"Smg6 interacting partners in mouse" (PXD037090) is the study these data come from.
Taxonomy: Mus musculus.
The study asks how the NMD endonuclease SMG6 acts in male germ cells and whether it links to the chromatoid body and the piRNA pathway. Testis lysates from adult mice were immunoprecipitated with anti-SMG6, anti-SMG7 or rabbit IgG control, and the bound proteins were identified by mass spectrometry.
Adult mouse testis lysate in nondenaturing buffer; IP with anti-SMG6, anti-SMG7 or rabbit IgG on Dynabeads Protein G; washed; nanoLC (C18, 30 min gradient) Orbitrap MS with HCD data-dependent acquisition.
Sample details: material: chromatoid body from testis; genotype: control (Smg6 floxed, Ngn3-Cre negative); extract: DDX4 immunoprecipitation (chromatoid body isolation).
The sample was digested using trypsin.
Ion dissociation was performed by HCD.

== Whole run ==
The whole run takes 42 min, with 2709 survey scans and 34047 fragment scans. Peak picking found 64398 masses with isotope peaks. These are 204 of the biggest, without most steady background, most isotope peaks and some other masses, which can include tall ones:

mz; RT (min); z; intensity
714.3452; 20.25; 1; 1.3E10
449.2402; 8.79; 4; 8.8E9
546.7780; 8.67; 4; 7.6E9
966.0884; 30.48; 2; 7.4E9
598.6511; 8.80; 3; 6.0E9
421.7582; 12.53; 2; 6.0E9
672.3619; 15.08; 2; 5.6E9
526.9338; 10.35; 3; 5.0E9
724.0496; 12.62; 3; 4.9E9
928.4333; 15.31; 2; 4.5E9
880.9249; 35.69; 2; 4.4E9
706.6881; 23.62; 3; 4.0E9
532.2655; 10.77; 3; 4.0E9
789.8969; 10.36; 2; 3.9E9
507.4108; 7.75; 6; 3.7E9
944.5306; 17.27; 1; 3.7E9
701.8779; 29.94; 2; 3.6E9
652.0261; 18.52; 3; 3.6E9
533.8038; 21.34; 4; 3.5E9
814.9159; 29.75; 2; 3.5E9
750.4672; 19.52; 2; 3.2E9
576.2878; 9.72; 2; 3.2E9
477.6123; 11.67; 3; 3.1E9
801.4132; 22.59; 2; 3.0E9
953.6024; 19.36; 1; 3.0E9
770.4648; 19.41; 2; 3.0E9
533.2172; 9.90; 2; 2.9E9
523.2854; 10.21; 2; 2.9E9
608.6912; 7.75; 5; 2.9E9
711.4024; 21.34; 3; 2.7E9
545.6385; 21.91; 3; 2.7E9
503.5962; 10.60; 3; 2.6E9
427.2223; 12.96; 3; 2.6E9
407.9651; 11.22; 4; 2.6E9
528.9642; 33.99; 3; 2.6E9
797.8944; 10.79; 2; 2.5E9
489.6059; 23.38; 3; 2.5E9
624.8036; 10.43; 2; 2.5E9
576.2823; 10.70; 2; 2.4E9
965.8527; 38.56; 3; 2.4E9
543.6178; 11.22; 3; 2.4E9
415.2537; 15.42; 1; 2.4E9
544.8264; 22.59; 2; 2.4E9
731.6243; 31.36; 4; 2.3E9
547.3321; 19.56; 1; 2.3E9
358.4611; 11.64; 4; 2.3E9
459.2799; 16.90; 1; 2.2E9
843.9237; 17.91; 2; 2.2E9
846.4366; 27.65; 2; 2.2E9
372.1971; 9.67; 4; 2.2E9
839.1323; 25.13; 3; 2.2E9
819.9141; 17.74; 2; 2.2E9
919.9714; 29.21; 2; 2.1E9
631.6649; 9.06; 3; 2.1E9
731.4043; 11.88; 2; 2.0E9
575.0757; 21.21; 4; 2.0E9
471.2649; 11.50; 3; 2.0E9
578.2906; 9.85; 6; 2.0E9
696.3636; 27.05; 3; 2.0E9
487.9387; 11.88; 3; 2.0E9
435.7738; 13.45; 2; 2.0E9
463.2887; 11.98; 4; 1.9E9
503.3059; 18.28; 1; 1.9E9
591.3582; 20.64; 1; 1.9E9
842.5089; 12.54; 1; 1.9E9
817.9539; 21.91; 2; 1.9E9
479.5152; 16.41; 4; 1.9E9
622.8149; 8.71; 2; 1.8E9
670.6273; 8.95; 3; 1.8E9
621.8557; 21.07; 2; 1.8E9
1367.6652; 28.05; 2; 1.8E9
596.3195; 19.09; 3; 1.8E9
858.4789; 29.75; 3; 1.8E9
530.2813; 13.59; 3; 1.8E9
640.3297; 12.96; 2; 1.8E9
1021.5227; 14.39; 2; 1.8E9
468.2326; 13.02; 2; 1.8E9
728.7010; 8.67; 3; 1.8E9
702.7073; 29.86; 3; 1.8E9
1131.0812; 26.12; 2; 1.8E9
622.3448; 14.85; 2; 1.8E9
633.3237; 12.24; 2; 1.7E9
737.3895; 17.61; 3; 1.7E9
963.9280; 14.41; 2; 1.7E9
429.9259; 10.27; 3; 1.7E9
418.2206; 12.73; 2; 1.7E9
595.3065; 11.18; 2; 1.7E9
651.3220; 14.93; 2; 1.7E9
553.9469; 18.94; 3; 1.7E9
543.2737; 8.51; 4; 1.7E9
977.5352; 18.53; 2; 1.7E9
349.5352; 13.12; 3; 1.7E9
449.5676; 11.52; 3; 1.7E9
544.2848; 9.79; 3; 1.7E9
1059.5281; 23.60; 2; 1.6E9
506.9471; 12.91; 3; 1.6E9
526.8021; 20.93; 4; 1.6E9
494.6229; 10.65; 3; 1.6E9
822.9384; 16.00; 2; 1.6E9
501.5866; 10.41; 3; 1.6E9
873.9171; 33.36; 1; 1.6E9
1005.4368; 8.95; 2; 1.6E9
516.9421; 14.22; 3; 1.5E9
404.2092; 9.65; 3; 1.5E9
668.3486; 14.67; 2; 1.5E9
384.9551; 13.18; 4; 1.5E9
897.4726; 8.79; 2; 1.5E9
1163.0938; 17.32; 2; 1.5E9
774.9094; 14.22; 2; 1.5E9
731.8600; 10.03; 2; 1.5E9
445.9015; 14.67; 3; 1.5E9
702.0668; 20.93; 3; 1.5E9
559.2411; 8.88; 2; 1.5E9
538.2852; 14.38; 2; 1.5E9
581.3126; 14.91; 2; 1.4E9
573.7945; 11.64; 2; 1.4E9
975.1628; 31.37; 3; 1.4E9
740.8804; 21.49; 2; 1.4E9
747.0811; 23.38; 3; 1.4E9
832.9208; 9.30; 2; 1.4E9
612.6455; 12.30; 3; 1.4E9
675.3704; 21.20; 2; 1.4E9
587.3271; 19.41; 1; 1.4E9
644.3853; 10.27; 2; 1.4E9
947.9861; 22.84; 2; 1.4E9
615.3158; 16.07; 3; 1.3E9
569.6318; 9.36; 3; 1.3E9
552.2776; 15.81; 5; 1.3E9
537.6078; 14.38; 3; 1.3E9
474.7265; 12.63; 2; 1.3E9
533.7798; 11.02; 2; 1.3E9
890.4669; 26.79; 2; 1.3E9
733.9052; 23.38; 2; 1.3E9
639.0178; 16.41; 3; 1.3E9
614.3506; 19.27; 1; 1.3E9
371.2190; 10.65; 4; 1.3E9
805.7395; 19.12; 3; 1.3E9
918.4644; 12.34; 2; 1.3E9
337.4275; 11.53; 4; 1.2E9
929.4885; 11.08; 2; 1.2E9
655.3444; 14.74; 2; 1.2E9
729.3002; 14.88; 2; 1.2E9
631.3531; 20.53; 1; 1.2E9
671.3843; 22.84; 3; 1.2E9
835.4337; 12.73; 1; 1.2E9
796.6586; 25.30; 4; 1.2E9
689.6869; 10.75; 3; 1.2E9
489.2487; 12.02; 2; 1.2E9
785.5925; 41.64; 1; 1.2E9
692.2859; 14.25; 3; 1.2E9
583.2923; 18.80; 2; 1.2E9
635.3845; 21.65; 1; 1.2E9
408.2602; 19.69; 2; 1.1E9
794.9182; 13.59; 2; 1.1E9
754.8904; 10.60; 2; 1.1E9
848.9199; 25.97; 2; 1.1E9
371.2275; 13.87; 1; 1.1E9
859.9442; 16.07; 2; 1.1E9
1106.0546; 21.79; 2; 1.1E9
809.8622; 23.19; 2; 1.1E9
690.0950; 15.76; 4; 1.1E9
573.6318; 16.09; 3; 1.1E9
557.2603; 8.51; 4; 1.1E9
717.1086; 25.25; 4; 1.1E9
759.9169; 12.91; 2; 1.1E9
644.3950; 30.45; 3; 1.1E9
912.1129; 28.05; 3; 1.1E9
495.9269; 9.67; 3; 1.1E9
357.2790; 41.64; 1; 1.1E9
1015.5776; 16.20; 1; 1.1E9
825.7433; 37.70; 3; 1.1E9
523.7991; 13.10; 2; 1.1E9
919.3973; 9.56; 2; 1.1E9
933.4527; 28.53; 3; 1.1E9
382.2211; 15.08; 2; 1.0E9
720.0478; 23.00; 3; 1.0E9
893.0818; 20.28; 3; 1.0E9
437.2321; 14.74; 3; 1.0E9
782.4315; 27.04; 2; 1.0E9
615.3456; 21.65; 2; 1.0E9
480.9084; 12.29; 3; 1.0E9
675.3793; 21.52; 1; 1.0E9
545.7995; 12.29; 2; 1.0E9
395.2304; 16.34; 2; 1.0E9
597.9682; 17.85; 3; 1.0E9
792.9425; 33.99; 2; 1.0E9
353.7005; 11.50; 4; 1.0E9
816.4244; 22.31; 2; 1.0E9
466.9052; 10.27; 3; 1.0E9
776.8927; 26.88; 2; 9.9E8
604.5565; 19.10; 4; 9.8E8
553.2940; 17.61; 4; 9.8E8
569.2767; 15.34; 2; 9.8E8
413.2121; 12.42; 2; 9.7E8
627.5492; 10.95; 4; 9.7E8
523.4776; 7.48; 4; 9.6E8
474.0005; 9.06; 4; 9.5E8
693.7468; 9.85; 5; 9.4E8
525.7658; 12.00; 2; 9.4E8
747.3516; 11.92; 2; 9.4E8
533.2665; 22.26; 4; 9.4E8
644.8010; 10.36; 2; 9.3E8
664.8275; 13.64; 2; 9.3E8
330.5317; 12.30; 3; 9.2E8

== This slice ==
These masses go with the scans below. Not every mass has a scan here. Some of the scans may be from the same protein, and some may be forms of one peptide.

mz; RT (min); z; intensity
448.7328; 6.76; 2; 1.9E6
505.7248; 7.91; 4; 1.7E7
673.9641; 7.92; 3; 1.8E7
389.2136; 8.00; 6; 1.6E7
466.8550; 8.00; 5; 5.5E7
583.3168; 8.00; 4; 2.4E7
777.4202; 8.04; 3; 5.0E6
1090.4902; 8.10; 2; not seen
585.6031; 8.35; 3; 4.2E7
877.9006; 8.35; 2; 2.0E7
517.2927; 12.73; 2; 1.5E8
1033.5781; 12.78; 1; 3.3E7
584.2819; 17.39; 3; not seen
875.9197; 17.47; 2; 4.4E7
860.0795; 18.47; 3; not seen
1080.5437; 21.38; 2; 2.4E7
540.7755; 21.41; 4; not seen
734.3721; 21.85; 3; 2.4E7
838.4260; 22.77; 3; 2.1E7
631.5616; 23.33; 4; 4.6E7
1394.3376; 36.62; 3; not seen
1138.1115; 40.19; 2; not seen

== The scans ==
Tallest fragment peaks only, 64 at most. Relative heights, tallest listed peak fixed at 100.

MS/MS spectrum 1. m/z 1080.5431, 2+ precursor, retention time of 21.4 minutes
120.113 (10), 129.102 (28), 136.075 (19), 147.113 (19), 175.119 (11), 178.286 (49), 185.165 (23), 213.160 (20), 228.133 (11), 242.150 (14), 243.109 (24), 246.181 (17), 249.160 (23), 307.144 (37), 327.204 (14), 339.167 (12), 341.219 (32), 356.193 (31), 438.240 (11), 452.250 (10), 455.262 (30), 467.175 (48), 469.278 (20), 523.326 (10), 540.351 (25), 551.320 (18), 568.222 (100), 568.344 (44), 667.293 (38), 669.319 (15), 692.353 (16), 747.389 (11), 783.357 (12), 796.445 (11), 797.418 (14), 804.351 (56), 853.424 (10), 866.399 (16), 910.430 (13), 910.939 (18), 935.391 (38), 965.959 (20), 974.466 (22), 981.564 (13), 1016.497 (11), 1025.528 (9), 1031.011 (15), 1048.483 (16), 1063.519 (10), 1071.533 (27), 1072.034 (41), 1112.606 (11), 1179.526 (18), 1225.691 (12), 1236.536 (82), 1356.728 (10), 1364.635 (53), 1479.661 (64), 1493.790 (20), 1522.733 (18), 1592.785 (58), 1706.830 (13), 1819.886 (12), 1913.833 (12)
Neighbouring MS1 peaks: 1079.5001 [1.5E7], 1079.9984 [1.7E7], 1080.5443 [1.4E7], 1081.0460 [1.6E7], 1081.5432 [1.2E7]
Candidate peptides:
1. VLQNLLDKGMIMHVTC[+57.0215]C[+57.0215]K (0.99)
Assignments:
129.102 y(1)-H2O
147.113 y(1)
185.165 a(2)
213.160 b(2)
228.133 internal NL
242.150 internal LQ
243.109 internal QN
307.144 y(2)
341.219 b(3)
356.193 internal LQN
438.240 b(4)-NH3
455.262 b(4)
467.175 y(3)
469.278 internal LQNL
540.351 a(5)
551.320 b(5)-NH3
568.222 y(4)
568.344 b(5)
667.293 y(5)
796.445 b(7)
804.351 y(6)
853.424 y(14)^2+
910.430 y(15)^2+
910.939 y(15)^2+ isotope
935.391 y(7)
965.959 y(16)-NH3^2+
974.466 y(16)^2+
981.564 b(9)
1031.011 y(17)^2+
1048.483 y(8)
1071.533 prec-H2O^2+
1072.034 prec-NH3^2+
1112.606 b(10)
1179.526 y(9)
1225.691 b(11)
1236.536 y(10)
1356.728 b(12)
1364.635 y(11)
1479.661 y(12)
1493.790 b(13)
1819.886 y(15)

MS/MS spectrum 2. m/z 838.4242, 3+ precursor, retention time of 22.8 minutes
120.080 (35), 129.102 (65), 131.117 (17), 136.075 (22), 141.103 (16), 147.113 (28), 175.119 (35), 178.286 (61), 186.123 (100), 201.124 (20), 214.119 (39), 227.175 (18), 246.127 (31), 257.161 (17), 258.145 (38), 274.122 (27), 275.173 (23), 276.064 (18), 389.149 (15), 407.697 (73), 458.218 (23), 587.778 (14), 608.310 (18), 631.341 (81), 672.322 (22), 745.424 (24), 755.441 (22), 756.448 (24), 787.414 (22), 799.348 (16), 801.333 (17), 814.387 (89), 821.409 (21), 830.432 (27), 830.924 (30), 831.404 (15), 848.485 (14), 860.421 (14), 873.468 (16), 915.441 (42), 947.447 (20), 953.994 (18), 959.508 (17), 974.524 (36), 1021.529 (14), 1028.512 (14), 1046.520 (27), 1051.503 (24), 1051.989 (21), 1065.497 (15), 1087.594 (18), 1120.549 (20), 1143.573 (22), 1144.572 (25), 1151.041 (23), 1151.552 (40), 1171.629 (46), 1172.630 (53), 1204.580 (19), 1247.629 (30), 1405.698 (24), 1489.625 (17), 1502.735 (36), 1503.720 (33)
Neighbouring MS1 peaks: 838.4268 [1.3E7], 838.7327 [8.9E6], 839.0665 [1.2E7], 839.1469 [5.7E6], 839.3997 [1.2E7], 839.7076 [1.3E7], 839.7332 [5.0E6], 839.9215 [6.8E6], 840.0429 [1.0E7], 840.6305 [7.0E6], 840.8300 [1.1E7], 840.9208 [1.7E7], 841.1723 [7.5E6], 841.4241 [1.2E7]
Candidate peptides:
1. GRESVLIISTDPAHNISDAFDQK (0.70)
2. other (0.30)
Assignments:
120.080 immonium F
129.102 y(1)-H2O
147.113 y(1)
257.161 y(2)-H2O
258.145 y(2)-NH3
275.173 y(2)
587.778 y(10)^2+
608.310 y(5)
755.441 b(7)
1171.629 b(11)
1172.630 b(11) isotope

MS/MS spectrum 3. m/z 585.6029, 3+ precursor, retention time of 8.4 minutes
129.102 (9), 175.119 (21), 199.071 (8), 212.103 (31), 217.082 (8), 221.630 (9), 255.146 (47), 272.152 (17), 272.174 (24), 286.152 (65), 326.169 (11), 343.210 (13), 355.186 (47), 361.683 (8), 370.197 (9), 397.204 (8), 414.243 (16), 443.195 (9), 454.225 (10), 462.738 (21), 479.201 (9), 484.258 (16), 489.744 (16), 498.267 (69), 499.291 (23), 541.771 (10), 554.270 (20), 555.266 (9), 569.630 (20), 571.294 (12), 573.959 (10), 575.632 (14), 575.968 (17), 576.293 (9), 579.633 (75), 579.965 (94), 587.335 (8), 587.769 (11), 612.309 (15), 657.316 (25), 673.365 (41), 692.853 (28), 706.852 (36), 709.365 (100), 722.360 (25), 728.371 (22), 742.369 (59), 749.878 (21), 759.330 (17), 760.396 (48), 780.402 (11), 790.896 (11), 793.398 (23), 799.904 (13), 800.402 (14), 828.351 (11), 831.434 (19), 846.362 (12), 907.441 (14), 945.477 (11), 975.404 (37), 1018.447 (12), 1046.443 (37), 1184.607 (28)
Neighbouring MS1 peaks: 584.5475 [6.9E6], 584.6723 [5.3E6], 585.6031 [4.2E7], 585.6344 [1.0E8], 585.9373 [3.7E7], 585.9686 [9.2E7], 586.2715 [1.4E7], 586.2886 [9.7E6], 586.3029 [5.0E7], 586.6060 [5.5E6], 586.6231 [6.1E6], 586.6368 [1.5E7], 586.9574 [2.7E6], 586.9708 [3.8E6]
Candidate peptides:
1. ESRAEGESEAPNPEPR (0.99)
Assignments:
175.119 y(1)
199.071 b(2)-H2O
217.082 b(2)
255.146 y(2)-NH3
272.174 y(2)
355.186 y(6)^2+
479.201 b(9)-H2O^2+
498.267 y(4)
612.309 y(5)
709.365 y(6)
759.330 b(7)
780.402 y(7)
828.351 b(8)-H2O
846.362 b(8)
975.404 b(9)
1018.447 a(10)
1046.443 b(10)

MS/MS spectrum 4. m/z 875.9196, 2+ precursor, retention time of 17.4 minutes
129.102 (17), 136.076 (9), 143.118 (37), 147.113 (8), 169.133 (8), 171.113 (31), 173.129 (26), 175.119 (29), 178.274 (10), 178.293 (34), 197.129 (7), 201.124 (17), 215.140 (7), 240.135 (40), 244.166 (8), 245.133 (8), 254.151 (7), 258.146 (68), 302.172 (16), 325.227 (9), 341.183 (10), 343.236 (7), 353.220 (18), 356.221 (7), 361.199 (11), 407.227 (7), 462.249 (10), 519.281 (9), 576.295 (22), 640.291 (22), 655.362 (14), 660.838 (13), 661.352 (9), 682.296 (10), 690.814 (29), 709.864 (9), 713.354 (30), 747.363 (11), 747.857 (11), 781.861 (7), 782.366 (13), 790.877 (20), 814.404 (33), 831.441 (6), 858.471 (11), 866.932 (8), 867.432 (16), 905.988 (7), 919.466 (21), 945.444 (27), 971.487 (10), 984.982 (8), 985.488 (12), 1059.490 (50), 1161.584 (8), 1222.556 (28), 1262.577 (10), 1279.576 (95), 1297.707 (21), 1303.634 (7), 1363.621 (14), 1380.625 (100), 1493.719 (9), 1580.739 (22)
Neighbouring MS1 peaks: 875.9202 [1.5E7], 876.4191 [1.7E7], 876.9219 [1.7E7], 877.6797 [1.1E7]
Candidate peptides:
1. AVSITGYNMTHNTWR (0.99)
Assignments:
136.076 immonium Y
143.118 a(2)
171.113 b(2)
173.129 internal SI-CO
175.119 y(1)
197.129 internal IT-H2O
201.124 internal SI
215.140 internal IT
240.135 b(3)-H2O
258.146 b(3)
302.172 internal SIT
353.220 b(4)-H2O
361.199 y(2)
462.249 y(3)
576.295 y(4)
640.291 y(10)^2+
682.296 y(11)-NH3^2+
690.814 y(11)^2+
713.354 y(5)
747.363 y(12)^2+
781.861 y(13)-H2O^2+
782.366 y(13)-NH3^2+
790.877 y(13)^2+
814.404 y(6)
866.932 prec-H2O^2+
867.432 prec-H2O^2+ isotope
945.444 y(7)
1059.490 y(8)
1222.556 y(9)
1279.576 y(10)
1380.625 y(11)
1493.719 y(12)
1580.739 y(13)

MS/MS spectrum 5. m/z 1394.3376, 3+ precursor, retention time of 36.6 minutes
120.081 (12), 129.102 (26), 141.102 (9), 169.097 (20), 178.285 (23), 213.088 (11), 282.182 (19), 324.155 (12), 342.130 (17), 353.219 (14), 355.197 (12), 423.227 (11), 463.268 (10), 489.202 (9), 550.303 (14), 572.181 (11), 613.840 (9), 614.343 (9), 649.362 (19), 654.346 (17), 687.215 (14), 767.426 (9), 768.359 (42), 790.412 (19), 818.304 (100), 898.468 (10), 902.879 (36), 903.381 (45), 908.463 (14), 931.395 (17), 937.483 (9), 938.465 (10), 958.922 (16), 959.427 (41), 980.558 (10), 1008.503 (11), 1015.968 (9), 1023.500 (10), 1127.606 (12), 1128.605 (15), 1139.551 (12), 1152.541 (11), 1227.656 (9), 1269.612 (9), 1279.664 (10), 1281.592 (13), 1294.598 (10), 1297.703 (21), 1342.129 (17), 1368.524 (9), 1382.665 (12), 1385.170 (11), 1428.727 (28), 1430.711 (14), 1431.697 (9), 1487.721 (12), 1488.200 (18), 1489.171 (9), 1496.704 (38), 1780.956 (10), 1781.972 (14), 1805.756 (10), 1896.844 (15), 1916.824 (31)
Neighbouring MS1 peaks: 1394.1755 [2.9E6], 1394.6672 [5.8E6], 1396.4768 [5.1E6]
Candidate peptides:
1. VKGYDNLFAMEIDPSLGVAELPDEFFEEDNMLSMGKK at M+2 (0.90)
Assignments:
120.081 immonium F
129.102 y(1)-H2O
342.130 internal PDE
355.197 internal PSLG
463.268 y(4)
489.202 internal MEID
550.303 y(5)
790.412 b(7)
908.463 y(8)
937.483 b(8)
958.922 y(16)^2+
959.427 y(16)^2+ isotope
1008.503 b(9)
1023.500 y(9)
1139.551 b(10)
1152.541 y(10)
1281.592 y(11)
1342.129 y(24)^2+
1496.704 b(13)
1916.824 y(16)

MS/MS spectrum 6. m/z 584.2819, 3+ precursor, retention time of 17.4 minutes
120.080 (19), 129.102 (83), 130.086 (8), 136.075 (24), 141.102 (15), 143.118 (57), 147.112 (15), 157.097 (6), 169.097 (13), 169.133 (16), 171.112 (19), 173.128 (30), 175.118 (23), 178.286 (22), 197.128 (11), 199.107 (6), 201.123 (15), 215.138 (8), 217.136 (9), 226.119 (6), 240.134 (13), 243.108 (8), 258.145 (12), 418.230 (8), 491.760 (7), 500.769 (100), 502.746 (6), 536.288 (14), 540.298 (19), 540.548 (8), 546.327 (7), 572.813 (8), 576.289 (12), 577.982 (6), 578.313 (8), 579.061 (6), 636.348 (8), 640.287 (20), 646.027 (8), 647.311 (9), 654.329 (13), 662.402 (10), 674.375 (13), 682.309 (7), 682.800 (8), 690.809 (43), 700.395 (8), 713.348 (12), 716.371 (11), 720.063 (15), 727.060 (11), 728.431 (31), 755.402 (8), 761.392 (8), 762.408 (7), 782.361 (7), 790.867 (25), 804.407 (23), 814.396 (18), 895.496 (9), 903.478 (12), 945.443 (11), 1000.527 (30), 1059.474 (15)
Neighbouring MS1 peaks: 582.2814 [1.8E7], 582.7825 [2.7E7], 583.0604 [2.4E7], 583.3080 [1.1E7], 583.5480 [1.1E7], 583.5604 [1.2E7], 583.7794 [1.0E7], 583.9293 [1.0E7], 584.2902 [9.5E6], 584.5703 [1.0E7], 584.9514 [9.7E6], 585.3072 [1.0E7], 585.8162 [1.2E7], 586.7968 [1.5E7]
The same neutral mass as scan 4, in a different charge state and at about the same time. Shared peaks include that scan's y(4), y(5), y(6), y(7), y(8), y(10)^2+, y(11)^2+ and y(13)^2+.
Candidate peptides:
1. AVSITGYNMTHNTWR (0.99)
Assignments:
136.075 immonium Y
143.118 a(2)
171.112 b(2)
175.118 y(1)
240.134 b(3)-H2O
258.145 b(3)
576.289 y(4)
640.287 y(10)^2+
690.809 y(11)^2+
713.348 y(5)
782.361 y(13)-NH3^2+
790.867 y(13)^2+
814.396 y(6)
945.443 y(7)
1059.474 y(8)

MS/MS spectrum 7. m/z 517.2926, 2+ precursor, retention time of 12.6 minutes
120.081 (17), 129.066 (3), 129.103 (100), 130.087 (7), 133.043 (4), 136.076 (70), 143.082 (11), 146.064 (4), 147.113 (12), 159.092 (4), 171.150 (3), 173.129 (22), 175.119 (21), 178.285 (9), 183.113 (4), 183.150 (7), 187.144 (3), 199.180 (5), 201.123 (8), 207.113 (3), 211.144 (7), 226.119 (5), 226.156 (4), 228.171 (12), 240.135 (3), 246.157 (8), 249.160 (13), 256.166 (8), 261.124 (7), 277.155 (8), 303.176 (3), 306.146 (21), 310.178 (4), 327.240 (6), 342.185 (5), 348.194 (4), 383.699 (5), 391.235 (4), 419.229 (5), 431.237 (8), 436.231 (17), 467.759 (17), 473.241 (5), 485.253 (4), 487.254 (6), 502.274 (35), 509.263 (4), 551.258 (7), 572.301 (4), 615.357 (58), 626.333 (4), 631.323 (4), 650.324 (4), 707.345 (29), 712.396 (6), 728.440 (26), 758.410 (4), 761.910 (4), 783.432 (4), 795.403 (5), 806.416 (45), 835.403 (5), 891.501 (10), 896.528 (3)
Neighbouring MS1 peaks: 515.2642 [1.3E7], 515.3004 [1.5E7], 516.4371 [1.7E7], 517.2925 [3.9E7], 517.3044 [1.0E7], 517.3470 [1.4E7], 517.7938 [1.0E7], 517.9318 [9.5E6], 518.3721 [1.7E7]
Candidate peptides:
1. AAYLLAQQR (0.99)
Assignments:
136.076 immonium Y
143.082 b(2)
175.119 y(1)
303.176 y(2)
306.146 b(3)
348.194 internal AYL
391.235 a(4)
419.229 b(4)
431.237 y(3)
502.274 y(4)
615.357 y(5)
728.440 y(6)
891.501 y(7)

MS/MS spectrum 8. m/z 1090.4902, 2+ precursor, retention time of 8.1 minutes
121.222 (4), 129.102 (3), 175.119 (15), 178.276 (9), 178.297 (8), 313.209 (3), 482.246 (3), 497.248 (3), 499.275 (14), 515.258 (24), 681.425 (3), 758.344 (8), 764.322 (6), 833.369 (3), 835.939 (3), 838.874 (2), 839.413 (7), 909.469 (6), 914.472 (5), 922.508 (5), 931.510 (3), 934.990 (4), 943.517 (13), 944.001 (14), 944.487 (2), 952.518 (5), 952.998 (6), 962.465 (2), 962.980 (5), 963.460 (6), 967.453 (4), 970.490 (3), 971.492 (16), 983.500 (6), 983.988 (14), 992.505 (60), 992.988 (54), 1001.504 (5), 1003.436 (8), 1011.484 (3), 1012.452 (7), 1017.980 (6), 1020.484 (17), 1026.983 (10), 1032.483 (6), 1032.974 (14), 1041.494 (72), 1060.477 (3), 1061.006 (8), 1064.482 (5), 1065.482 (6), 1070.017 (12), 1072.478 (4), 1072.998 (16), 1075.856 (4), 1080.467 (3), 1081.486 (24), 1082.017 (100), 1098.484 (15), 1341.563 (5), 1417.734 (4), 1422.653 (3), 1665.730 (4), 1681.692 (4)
Candidate peptides:
1. RRADPQDGADPQDGADPQDR (0.90)
Assignments:
175.119 y(1)
313.209 b(2)
482.246 b(4)-NH3
497.248 y(4)-H2O
499.275 b(4)
515.258 y(4)
758.344 y(7)
833.369 b(16)^2+
839.413 b(7)
967.453 b(9)
1003.436 b(19)^2+
1012.452 y(19)^2+
1064.482 b(10)-H2O
1065.482 b(10)-NH3
1080.467 y(10)-H2O
1081.486 prec-H2O^2+
1098.484 y(10)
1341.563 y(13)
1422.653 b(13)
1665.730 b(16)
1681.692 y(16)

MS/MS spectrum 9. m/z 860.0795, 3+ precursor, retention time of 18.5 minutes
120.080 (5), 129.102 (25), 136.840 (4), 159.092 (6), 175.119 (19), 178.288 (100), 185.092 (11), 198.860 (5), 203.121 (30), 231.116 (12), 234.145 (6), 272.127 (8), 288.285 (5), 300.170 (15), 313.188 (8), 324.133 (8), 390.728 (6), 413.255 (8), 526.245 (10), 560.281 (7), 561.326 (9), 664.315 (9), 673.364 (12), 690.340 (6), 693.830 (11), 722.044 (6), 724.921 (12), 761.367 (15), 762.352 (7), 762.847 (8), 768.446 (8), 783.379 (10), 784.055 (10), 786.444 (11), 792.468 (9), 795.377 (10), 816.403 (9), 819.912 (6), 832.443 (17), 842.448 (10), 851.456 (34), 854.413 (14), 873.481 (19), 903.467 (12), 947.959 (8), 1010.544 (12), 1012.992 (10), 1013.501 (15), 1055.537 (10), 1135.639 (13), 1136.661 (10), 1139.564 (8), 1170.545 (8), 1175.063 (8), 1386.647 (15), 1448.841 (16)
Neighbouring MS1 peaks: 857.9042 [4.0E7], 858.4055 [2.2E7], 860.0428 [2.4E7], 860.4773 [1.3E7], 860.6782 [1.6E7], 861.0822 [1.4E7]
Candidate peptides:
1. MVADHLQFLHSEC[+57.0215]HSIIQQER (0.99)
Assignments:
120.080 immonium F
175.119 y(1)
203.121 a(2)
231.116 b(2)
272.127 y(4)-NH3^2+
324.133 internal ADH
560.281 y(4)
673.364 y(5)
693.830 y(11)^2+
762.352 y(12)^2+
762.847 y(12)^2+ isotope
768.446 y(6)-H2O
783.379 y(19)^3+
786.444 y(6)
795.377 b(7)
816.403 y(20)^3+
854.413 prec-NH3^3+
873.481 y(7)
947.959 y(15)-NH3^2+
1010.544 y(8)
1012.992 y(16)^2+
1013.501 y(16)^2+ isotope
1055.537 b(9)
1170.545 y(9)
1386.647 y(11)

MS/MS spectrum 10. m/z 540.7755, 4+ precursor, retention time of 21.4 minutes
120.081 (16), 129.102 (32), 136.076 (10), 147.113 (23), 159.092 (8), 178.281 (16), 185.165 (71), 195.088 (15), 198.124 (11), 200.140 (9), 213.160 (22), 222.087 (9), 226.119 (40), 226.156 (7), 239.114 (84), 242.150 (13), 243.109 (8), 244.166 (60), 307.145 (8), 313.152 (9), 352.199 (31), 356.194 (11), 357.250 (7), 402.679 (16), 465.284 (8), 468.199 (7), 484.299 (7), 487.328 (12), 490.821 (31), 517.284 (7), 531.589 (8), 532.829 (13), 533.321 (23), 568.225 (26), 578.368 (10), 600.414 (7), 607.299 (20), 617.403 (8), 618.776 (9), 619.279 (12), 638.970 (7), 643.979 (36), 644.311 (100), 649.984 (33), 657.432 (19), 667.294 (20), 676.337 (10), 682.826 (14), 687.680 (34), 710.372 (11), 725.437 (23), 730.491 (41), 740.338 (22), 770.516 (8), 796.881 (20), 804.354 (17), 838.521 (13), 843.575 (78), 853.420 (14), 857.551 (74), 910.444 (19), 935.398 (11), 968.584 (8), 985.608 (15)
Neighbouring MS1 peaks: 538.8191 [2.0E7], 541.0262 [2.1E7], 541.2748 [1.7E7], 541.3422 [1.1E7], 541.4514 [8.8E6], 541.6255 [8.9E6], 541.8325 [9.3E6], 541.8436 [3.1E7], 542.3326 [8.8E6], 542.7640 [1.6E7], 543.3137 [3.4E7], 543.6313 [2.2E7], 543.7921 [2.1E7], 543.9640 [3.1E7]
Same neutral mass as scan 1, at another charge and at about the same time. The peaks in common include scan 1's y(1), y(2), y(4), y(5), y(6), y(7), y(14)^2+ and y(15)^2+.
Candidate peptides:
1. VLQNLLDKGMIMHVTC[+57.0215]C[+57.0215]K (0.99)
Assignments:
129.102 y(1)-H2O
147.113 y(1)
185.165 a(2)
213.160 b(2)
307.145 y(2)
356.194 internal LQN
402.679 y(6)^2+
468.199 y(7)^2+
531.589 y(13)^3+
568.225 y(4)
607.299 y(15)^3+
618.776 y(10)^2+
619.279 y(10)^2+ isotope
649.984 y(16)^3+
667.294 y(5)
682.826 y(11)^2+
687.680 y(17)^3+
740.338 y(12)^2+
796.881 y(13)^2+
804.354 y(6)
853.420 y(14)^2+
910.444 y(15)^2+
935.398 y(7)

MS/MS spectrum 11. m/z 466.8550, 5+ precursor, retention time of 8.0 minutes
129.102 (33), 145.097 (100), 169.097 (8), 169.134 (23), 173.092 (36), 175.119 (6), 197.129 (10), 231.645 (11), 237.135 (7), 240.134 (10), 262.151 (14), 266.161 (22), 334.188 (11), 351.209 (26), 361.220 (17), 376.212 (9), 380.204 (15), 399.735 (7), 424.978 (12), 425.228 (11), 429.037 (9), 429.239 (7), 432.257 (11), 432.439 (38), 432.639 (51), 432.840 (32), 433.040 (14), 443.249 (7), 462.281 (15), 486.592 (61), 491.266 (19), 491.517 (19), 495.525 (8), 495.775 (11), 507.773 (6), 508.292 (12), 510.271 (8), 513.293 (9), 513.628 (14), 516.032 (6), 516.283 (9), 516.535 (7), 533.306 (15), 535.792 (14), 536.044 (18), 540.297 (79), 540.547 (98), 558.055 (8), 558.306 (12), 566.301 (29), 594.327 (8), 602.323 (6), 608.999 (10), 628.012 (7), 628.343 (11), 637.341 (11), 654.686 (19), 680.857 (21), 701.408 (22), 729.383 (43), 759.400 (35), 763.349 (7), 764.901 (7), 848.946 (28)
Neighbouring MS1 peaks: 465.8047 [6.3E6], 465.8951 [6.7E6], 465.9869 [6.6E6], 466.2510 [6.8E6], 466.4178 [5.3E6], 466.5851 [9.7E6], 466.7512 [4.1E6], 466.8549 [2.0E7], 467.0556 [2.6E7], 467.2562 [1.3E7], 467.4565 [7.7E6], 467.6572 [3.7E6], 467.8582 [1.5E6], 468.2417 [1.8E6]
Candidate peptides:
1. TAPVHKPAAPSEEKKPETAVSR (0.99)
Assignments:
145.097 a(2)
169.097 internal AP
169.134 internal PV-CO
173.092 b(2)
175.119 y(1)
197.129 internal PV
237.135 internal VH
240.134 internal PAA
262.151 y(2)
266.161 internal HK
334.188 internal PVH
361.220 y(3)
380.204 y(7)^2+
425.228 y(11)^3+
432.257 y(4)
432.439 y(20)^5+
432.639 y(20)^5+ isotope
432.840 y(20)^5+ 2nd isotope
433.040 y(20)^5+ 3rd isotope
462.281 internal PVHK
486.592 y(13)^3+
510.271 y(14)^3+
516.283 y(5)-NH3
533.306 y(5)
566.301 y(16)^3+
608.999 y(17)^3+
637.341 y(11)^2+
654.686 y(18)^3+
680.857 y(12)^2+
729.383 y(13)^2+
759.400 y(7)
764.901 y(14)^2+
848.946 y(16)^2+

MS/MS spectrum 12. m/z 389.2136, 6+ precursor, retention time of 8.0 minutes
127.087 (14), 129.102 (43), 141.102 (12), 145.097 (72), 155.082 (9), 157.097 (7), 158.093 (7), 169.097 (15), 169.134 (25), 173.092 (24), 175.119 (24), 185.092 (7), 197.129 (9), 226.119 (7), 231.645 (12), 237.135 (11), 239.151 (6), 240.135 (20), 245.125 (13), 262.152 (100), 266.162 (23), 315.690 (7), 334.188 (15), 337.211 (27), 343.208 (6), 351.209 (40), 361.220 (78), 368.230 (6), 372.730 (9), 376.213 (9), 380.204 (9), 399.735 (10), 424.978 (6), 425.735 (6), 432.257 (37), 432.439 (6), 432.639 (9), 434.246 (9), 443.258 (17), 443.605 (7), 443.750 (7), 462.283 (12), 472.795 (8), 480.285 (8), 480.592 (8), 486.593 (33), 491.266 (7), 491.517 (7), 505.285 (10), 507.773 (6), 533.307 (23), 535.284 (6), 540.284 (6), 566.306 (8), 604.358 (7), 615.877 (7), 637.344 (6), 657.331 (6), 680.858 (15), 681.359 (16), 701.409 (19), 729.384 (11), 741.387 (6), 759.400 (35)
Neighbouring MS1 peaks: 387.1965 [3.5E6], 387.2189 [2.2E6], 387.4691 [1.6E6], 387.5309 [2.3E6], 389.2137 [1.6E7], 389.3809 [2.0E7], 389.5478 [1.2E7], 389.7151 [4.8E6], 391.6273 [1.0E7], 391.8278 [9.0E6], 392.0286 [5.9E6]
Same neutral mass as scan 11, at another charge and at about the same time. The peaks in common include scan 11's y(5), y(7), y(7)^2+, y(11)^2+, y(12)^2+, y(13)^2+, y(13)^3+ and y(16)^3+.
Candidate peptides:
1. TAPVHKPAAPSEEKKPETAVSR (0.99)
Assignments:
141.102 internal AP-CO
145.097 a(2)
155.082 b(2)-H2O
157.097 internal PS-CO
158.093 y(1)-NH3
169.097 internal AP
169.134 internal PV-CO
173.092 b(2)
175.119 y(1)
185.092 internal PS
197.129 internal PV
237.135 internal VH
240.135 internal PAA
245.125 y(2)-NH3
262.152 y(2)
266.162 internal HK
334.188 internal PVH
343.208 y(3)-H2O
361.220 y(3)
368.230 internal KPAA
380.204 y(7)^2+
432.257 y(4)
462.283 internal PVHK
486.593 y(13)^3+
533.307 y(5)
566.306 y(16)^3+
637.344 y(11)^2+
680.858 y(12)^2+
681.359 y(12)^2+ isotope
729.384 y(13)^2+
741.387 y(7)-H2O
759.400 y(7)

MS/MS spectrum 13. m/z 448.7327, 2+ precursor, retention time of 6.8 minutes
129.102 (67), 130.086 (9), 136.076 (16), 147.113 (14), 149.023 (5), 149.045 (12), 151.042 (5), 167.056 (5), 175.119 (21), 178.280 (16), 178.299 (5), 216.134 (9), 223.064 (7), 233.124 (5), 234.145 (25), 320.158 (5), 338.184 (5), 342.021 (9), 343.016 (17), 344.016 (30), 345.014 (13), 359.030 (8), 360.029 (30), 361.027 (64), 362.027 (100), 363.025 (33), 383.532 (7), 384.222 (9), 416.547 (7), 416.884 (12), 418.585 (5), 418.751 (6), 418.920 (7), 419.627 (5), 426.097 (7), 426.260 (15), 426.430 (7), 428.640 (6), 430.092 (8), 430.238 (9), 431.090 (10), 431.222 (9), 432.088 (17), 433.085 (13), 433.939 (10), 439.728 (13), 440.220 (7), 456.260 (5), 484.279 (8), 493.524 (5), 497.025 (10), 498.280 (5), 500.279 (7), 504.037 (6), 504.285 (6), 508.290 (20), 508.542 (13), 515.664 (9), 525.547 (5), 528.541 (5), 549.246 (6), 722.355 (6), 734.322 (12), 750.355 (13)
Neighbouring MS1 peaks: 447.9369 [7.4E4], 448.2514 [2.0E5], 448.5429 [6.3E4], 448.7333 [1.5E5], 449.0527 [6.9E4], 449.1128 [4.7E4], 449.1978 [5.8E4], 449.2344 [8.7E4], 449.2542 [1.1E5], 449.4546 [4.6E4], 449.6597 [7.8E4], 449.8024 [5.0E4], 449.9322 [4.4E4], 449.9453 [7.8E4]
Candidate peptides: unidentified

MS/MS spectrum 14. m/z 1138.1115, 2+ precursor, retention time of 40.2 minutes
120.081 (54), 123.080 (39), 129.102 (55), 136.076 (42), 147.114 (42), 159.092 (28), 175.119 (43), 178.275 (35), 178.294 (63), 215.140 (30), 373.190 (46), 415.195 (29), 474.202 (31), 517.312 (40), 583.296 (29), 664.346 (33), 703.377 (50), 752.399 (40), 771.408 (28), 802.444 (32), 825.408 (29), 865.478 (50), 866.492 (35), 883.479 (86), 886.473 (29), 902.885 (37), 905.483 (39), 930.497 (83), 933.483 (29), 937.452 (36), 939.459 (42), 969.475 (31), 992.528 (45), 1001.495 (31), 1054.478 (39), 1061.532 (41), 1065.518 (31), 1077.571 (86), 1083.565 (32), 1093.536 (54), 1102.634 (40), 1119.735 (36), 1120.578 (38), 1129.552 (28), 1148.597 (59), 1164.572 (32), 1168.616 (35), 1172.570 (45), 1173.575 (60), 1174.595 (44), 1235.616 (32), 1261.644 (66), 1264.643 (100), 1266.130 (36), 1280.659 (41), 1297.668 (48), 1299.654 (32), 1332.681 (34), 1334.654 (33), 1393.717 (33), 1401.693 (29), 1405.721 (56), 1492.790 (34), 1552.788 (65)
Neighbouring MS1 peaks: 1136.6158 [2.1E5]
Candidate peptides: no reliable match

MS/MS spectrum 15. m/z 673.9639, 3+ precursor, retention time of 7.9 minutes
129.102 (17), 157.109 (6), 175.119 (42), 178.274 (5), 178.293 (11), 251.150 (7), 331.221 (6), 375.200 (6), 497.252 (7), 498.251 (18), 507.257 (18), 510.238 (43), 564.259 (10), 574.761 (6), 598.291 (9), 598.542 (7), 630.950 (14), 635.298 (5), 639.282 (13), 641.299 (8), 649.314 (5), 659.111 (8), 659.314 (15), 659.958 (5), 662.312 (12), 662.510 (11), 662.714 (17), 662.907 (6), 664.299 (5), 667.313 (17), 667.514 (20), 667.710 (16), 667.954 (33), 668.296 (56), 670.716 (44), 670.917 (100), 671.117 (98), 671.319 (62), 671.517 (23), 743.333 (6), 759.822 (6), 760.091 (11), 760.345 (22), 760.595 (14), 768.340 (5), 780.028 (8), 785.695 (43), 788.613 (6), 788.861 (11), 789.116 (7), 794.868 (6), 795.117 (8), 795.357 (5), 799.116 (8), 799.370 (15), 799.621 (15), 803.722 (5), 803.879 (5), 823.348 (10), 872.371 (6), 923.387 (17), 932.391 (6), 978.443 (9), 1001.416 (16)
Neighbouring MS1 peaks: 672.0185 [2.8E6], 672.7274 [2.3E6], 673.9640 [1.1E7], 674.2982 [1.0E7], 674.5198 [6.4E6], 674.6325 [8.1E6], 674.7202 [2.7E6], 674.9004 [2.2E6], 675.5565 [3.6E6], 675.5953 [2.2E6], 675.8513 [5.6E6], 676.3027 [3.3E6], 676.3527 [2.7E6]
Candidate peptides:
1. EAERQEEEARQC[+57.0215]EAER (0.90)
Assignments:
157.109 y(1)-H2O
175.119 y(1)
375.200 y(3)
510.238 y(8)^2+
564.259 y(13)^3+
574.761 y(9)^2+
630.950 y(15)^3+
639.282 y(10)^2+
743.333 b(6)
823.348 b(13)^2+
872.371 b(7)
923.387 b(15)^2+
1001.416 b(8)

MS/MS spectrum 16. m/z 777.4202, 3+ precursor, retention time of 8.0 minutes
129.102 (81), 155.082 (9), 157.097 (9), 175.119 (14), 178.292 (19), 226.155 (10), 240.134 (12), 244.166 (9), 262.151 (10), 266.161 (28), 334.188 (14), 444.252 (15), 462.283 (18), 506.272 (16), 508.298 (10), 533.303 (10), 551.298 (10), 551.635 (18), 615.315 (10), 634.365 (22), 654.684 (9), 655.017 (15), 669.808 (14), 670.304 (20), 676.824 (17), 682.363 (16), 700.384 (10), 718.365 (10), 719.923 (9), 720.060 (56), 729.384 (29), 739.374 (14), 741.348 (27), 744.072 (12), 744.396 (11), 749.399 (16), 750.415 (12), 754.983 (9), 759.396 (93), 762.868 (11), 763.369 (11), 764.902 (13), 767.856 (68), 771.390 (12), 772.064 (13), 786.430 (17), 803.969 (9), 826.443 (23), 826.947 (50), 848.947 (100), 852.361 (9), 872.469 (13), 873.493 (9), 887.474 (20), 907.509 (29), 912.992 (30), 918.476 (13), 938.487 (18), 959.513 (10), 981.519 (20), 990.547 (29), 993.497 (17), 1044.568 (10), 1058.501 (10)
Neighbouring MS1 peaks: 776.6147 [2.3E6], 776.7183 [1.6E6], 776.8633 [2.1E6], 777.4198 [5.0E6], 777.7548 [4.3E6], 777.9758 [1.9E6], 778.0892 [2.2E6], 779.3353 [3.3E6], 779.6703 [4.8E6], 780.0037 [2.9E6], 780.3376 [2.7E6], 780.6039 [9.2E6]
The same neutral mass as scan 11, in a different charge state and at about the same time. Shared peaks include scan 11's y(1), y(2), y(5), y(7), y(13)^2+, y(14)^2+ and y(16)^2+.
Candidate peptides:
1. TAPVHKPAAPSEEKKPETAVSR (0.99)
Assignments:
155.082 b(2)-H2O
175.119 y(1)
240.134 internal PAA
262.151 y(2)
334.188 internal PVH
444.252 y(8)^2+
462.283 internal PVHK
506.272 b(5)
508.298 y(9)^2+
533.303 y(5)
634.365 b(6)
720.060 y(20)^3+
729.384 y(13)^2+
759.396 y(7)
764.902 y(14)^2+
786.430 b(15)^2+
826.443 b(16)-NH3^2+
848.947 y(16)^2+
873.493 b(9)
912.992 y(17)^2+
981.519 y(18)^2+

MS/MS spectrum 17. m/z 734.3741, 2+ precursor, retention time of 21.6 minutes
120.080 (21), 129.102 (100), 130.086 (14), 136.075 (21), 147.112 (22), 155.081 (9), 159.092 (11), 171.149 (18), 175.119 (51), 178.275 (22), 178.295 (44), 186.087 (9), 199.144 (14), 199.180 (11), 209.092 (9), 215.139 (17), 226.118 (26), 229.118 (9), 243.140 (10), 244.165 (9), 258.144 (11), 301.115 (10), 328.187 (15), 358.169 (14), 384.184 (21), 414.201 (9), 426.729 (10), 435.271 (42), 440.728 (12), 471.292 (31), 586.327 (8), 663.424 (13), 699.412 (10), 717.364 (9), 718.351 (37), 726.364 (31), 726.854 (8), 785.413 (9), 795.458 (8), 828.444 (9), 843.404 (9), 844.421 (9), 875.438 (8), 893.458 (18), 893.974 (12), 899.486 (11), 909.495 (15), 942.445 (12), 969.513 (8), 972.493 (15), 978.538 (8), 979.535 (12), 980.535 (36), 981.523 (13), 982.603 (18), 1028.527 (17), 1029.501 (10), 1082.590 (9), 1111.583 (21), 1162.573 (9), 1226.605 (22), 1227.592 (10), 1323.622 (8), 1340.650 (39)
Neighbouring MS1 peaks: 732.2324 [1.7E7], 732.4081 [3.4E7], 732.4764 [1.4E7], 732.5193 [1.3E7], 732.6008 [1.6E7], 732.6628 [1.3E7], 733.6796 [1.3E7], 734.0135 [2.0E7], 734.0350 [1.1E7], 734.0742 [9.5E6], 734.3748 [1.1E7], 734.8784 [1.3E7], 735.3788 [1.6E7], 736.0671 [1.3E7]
Candidate peptides:
1. KNDMANMYVLLR (0.70)
2. other (0.30)
Assignments:
136.075 immonium Y
175.119 y(1)
226.118 b(2)-NH3
358.169 b(3)
663.424 y(5)
979.535 y(8)

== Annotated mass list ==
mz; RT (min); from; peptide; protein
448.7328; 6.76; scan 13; unknown; -
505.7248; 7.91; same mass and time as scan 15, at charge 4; EAERQEEEARQC[+57.0215]EAER; Cracd
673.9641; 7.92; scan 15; EAERQEEEARQC[+57.0215]EAER; Cracd
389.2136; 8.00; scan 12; TAPVHKPAAPSEEKKPETAVSR; Cracd
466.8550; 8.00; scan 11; TAPVHKPAAPSEEKKPETAVSR; Cracd
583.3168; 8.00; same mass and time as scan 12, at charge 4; TAPVHKPAAPSEEKKPETAVSR; Cracd
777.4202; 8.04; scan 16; TAPVHKPAAPSEEKKPETAVSR; Cracd
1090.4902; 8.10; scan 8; RRADPQDGADPQDGADPQDR; Gcna
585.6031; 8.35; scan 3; ESRAEGESEAPNPEPR; Srsf4
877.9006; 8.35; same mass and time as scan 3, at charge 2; ESRAEGESEAPNPEPR; Srsf4
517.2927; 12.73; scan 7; AAYLLAQQR; Gcna
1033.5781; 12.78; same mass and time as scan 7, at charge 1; AAYLLAQQR; Gcna
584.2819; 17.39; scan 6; AVSITGYNMTHNTWR; H1-9
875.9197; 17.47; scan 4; AVSITGYNMTHNTWR; H1-9
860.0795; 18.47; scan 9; MVADHLQFLHSEC[+57.0215]HSIIQQER; Cul2
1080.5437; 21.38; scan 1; VLQNLLDKGMIMHVTC[+57.0215]C[+57.0215]K; H1-9
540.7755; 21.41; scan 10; VLQNLLDKGMIMHVTC[+57.0215]C[+57.0215]K; H1-9
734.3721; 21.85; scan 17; KNDMANMYVLLR (uncertain); Cul2, if the peptide is right
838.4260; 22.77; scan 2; GRESVLIISTDPAHNISDAFDQK (uncertain); Get3, if the peptide is right
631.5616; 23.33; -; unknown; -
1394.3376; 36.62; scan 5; VKGYDNLFAMEIDPSLGVAELPDEFFEEDNMLSMGKK at M+2; Get3
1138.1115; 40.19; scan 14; unknown; -

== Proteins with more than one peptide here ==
- Scans 1, 4, 6 and 10: 2 peptides of Histone H1.9 (H1-9, Q9QYL0). These scans cover residues 63-77 and 81-98 of its 170 residues.
- Scans 7 and 8: 2 peptides of Germ cell nuclear acidic protein (Gcna, A0A1D9BZF0). These scans cover residues 386-394 and 415-434 of its 507 residues.
- Scans 11, 12, 15 and 16: 2 peptides of Capping protein-inhibiting regulator of actin dynamics (Cracd, Q5PR69). These scans cover residues 365-380 and 1199-1220 of its 1291 residues.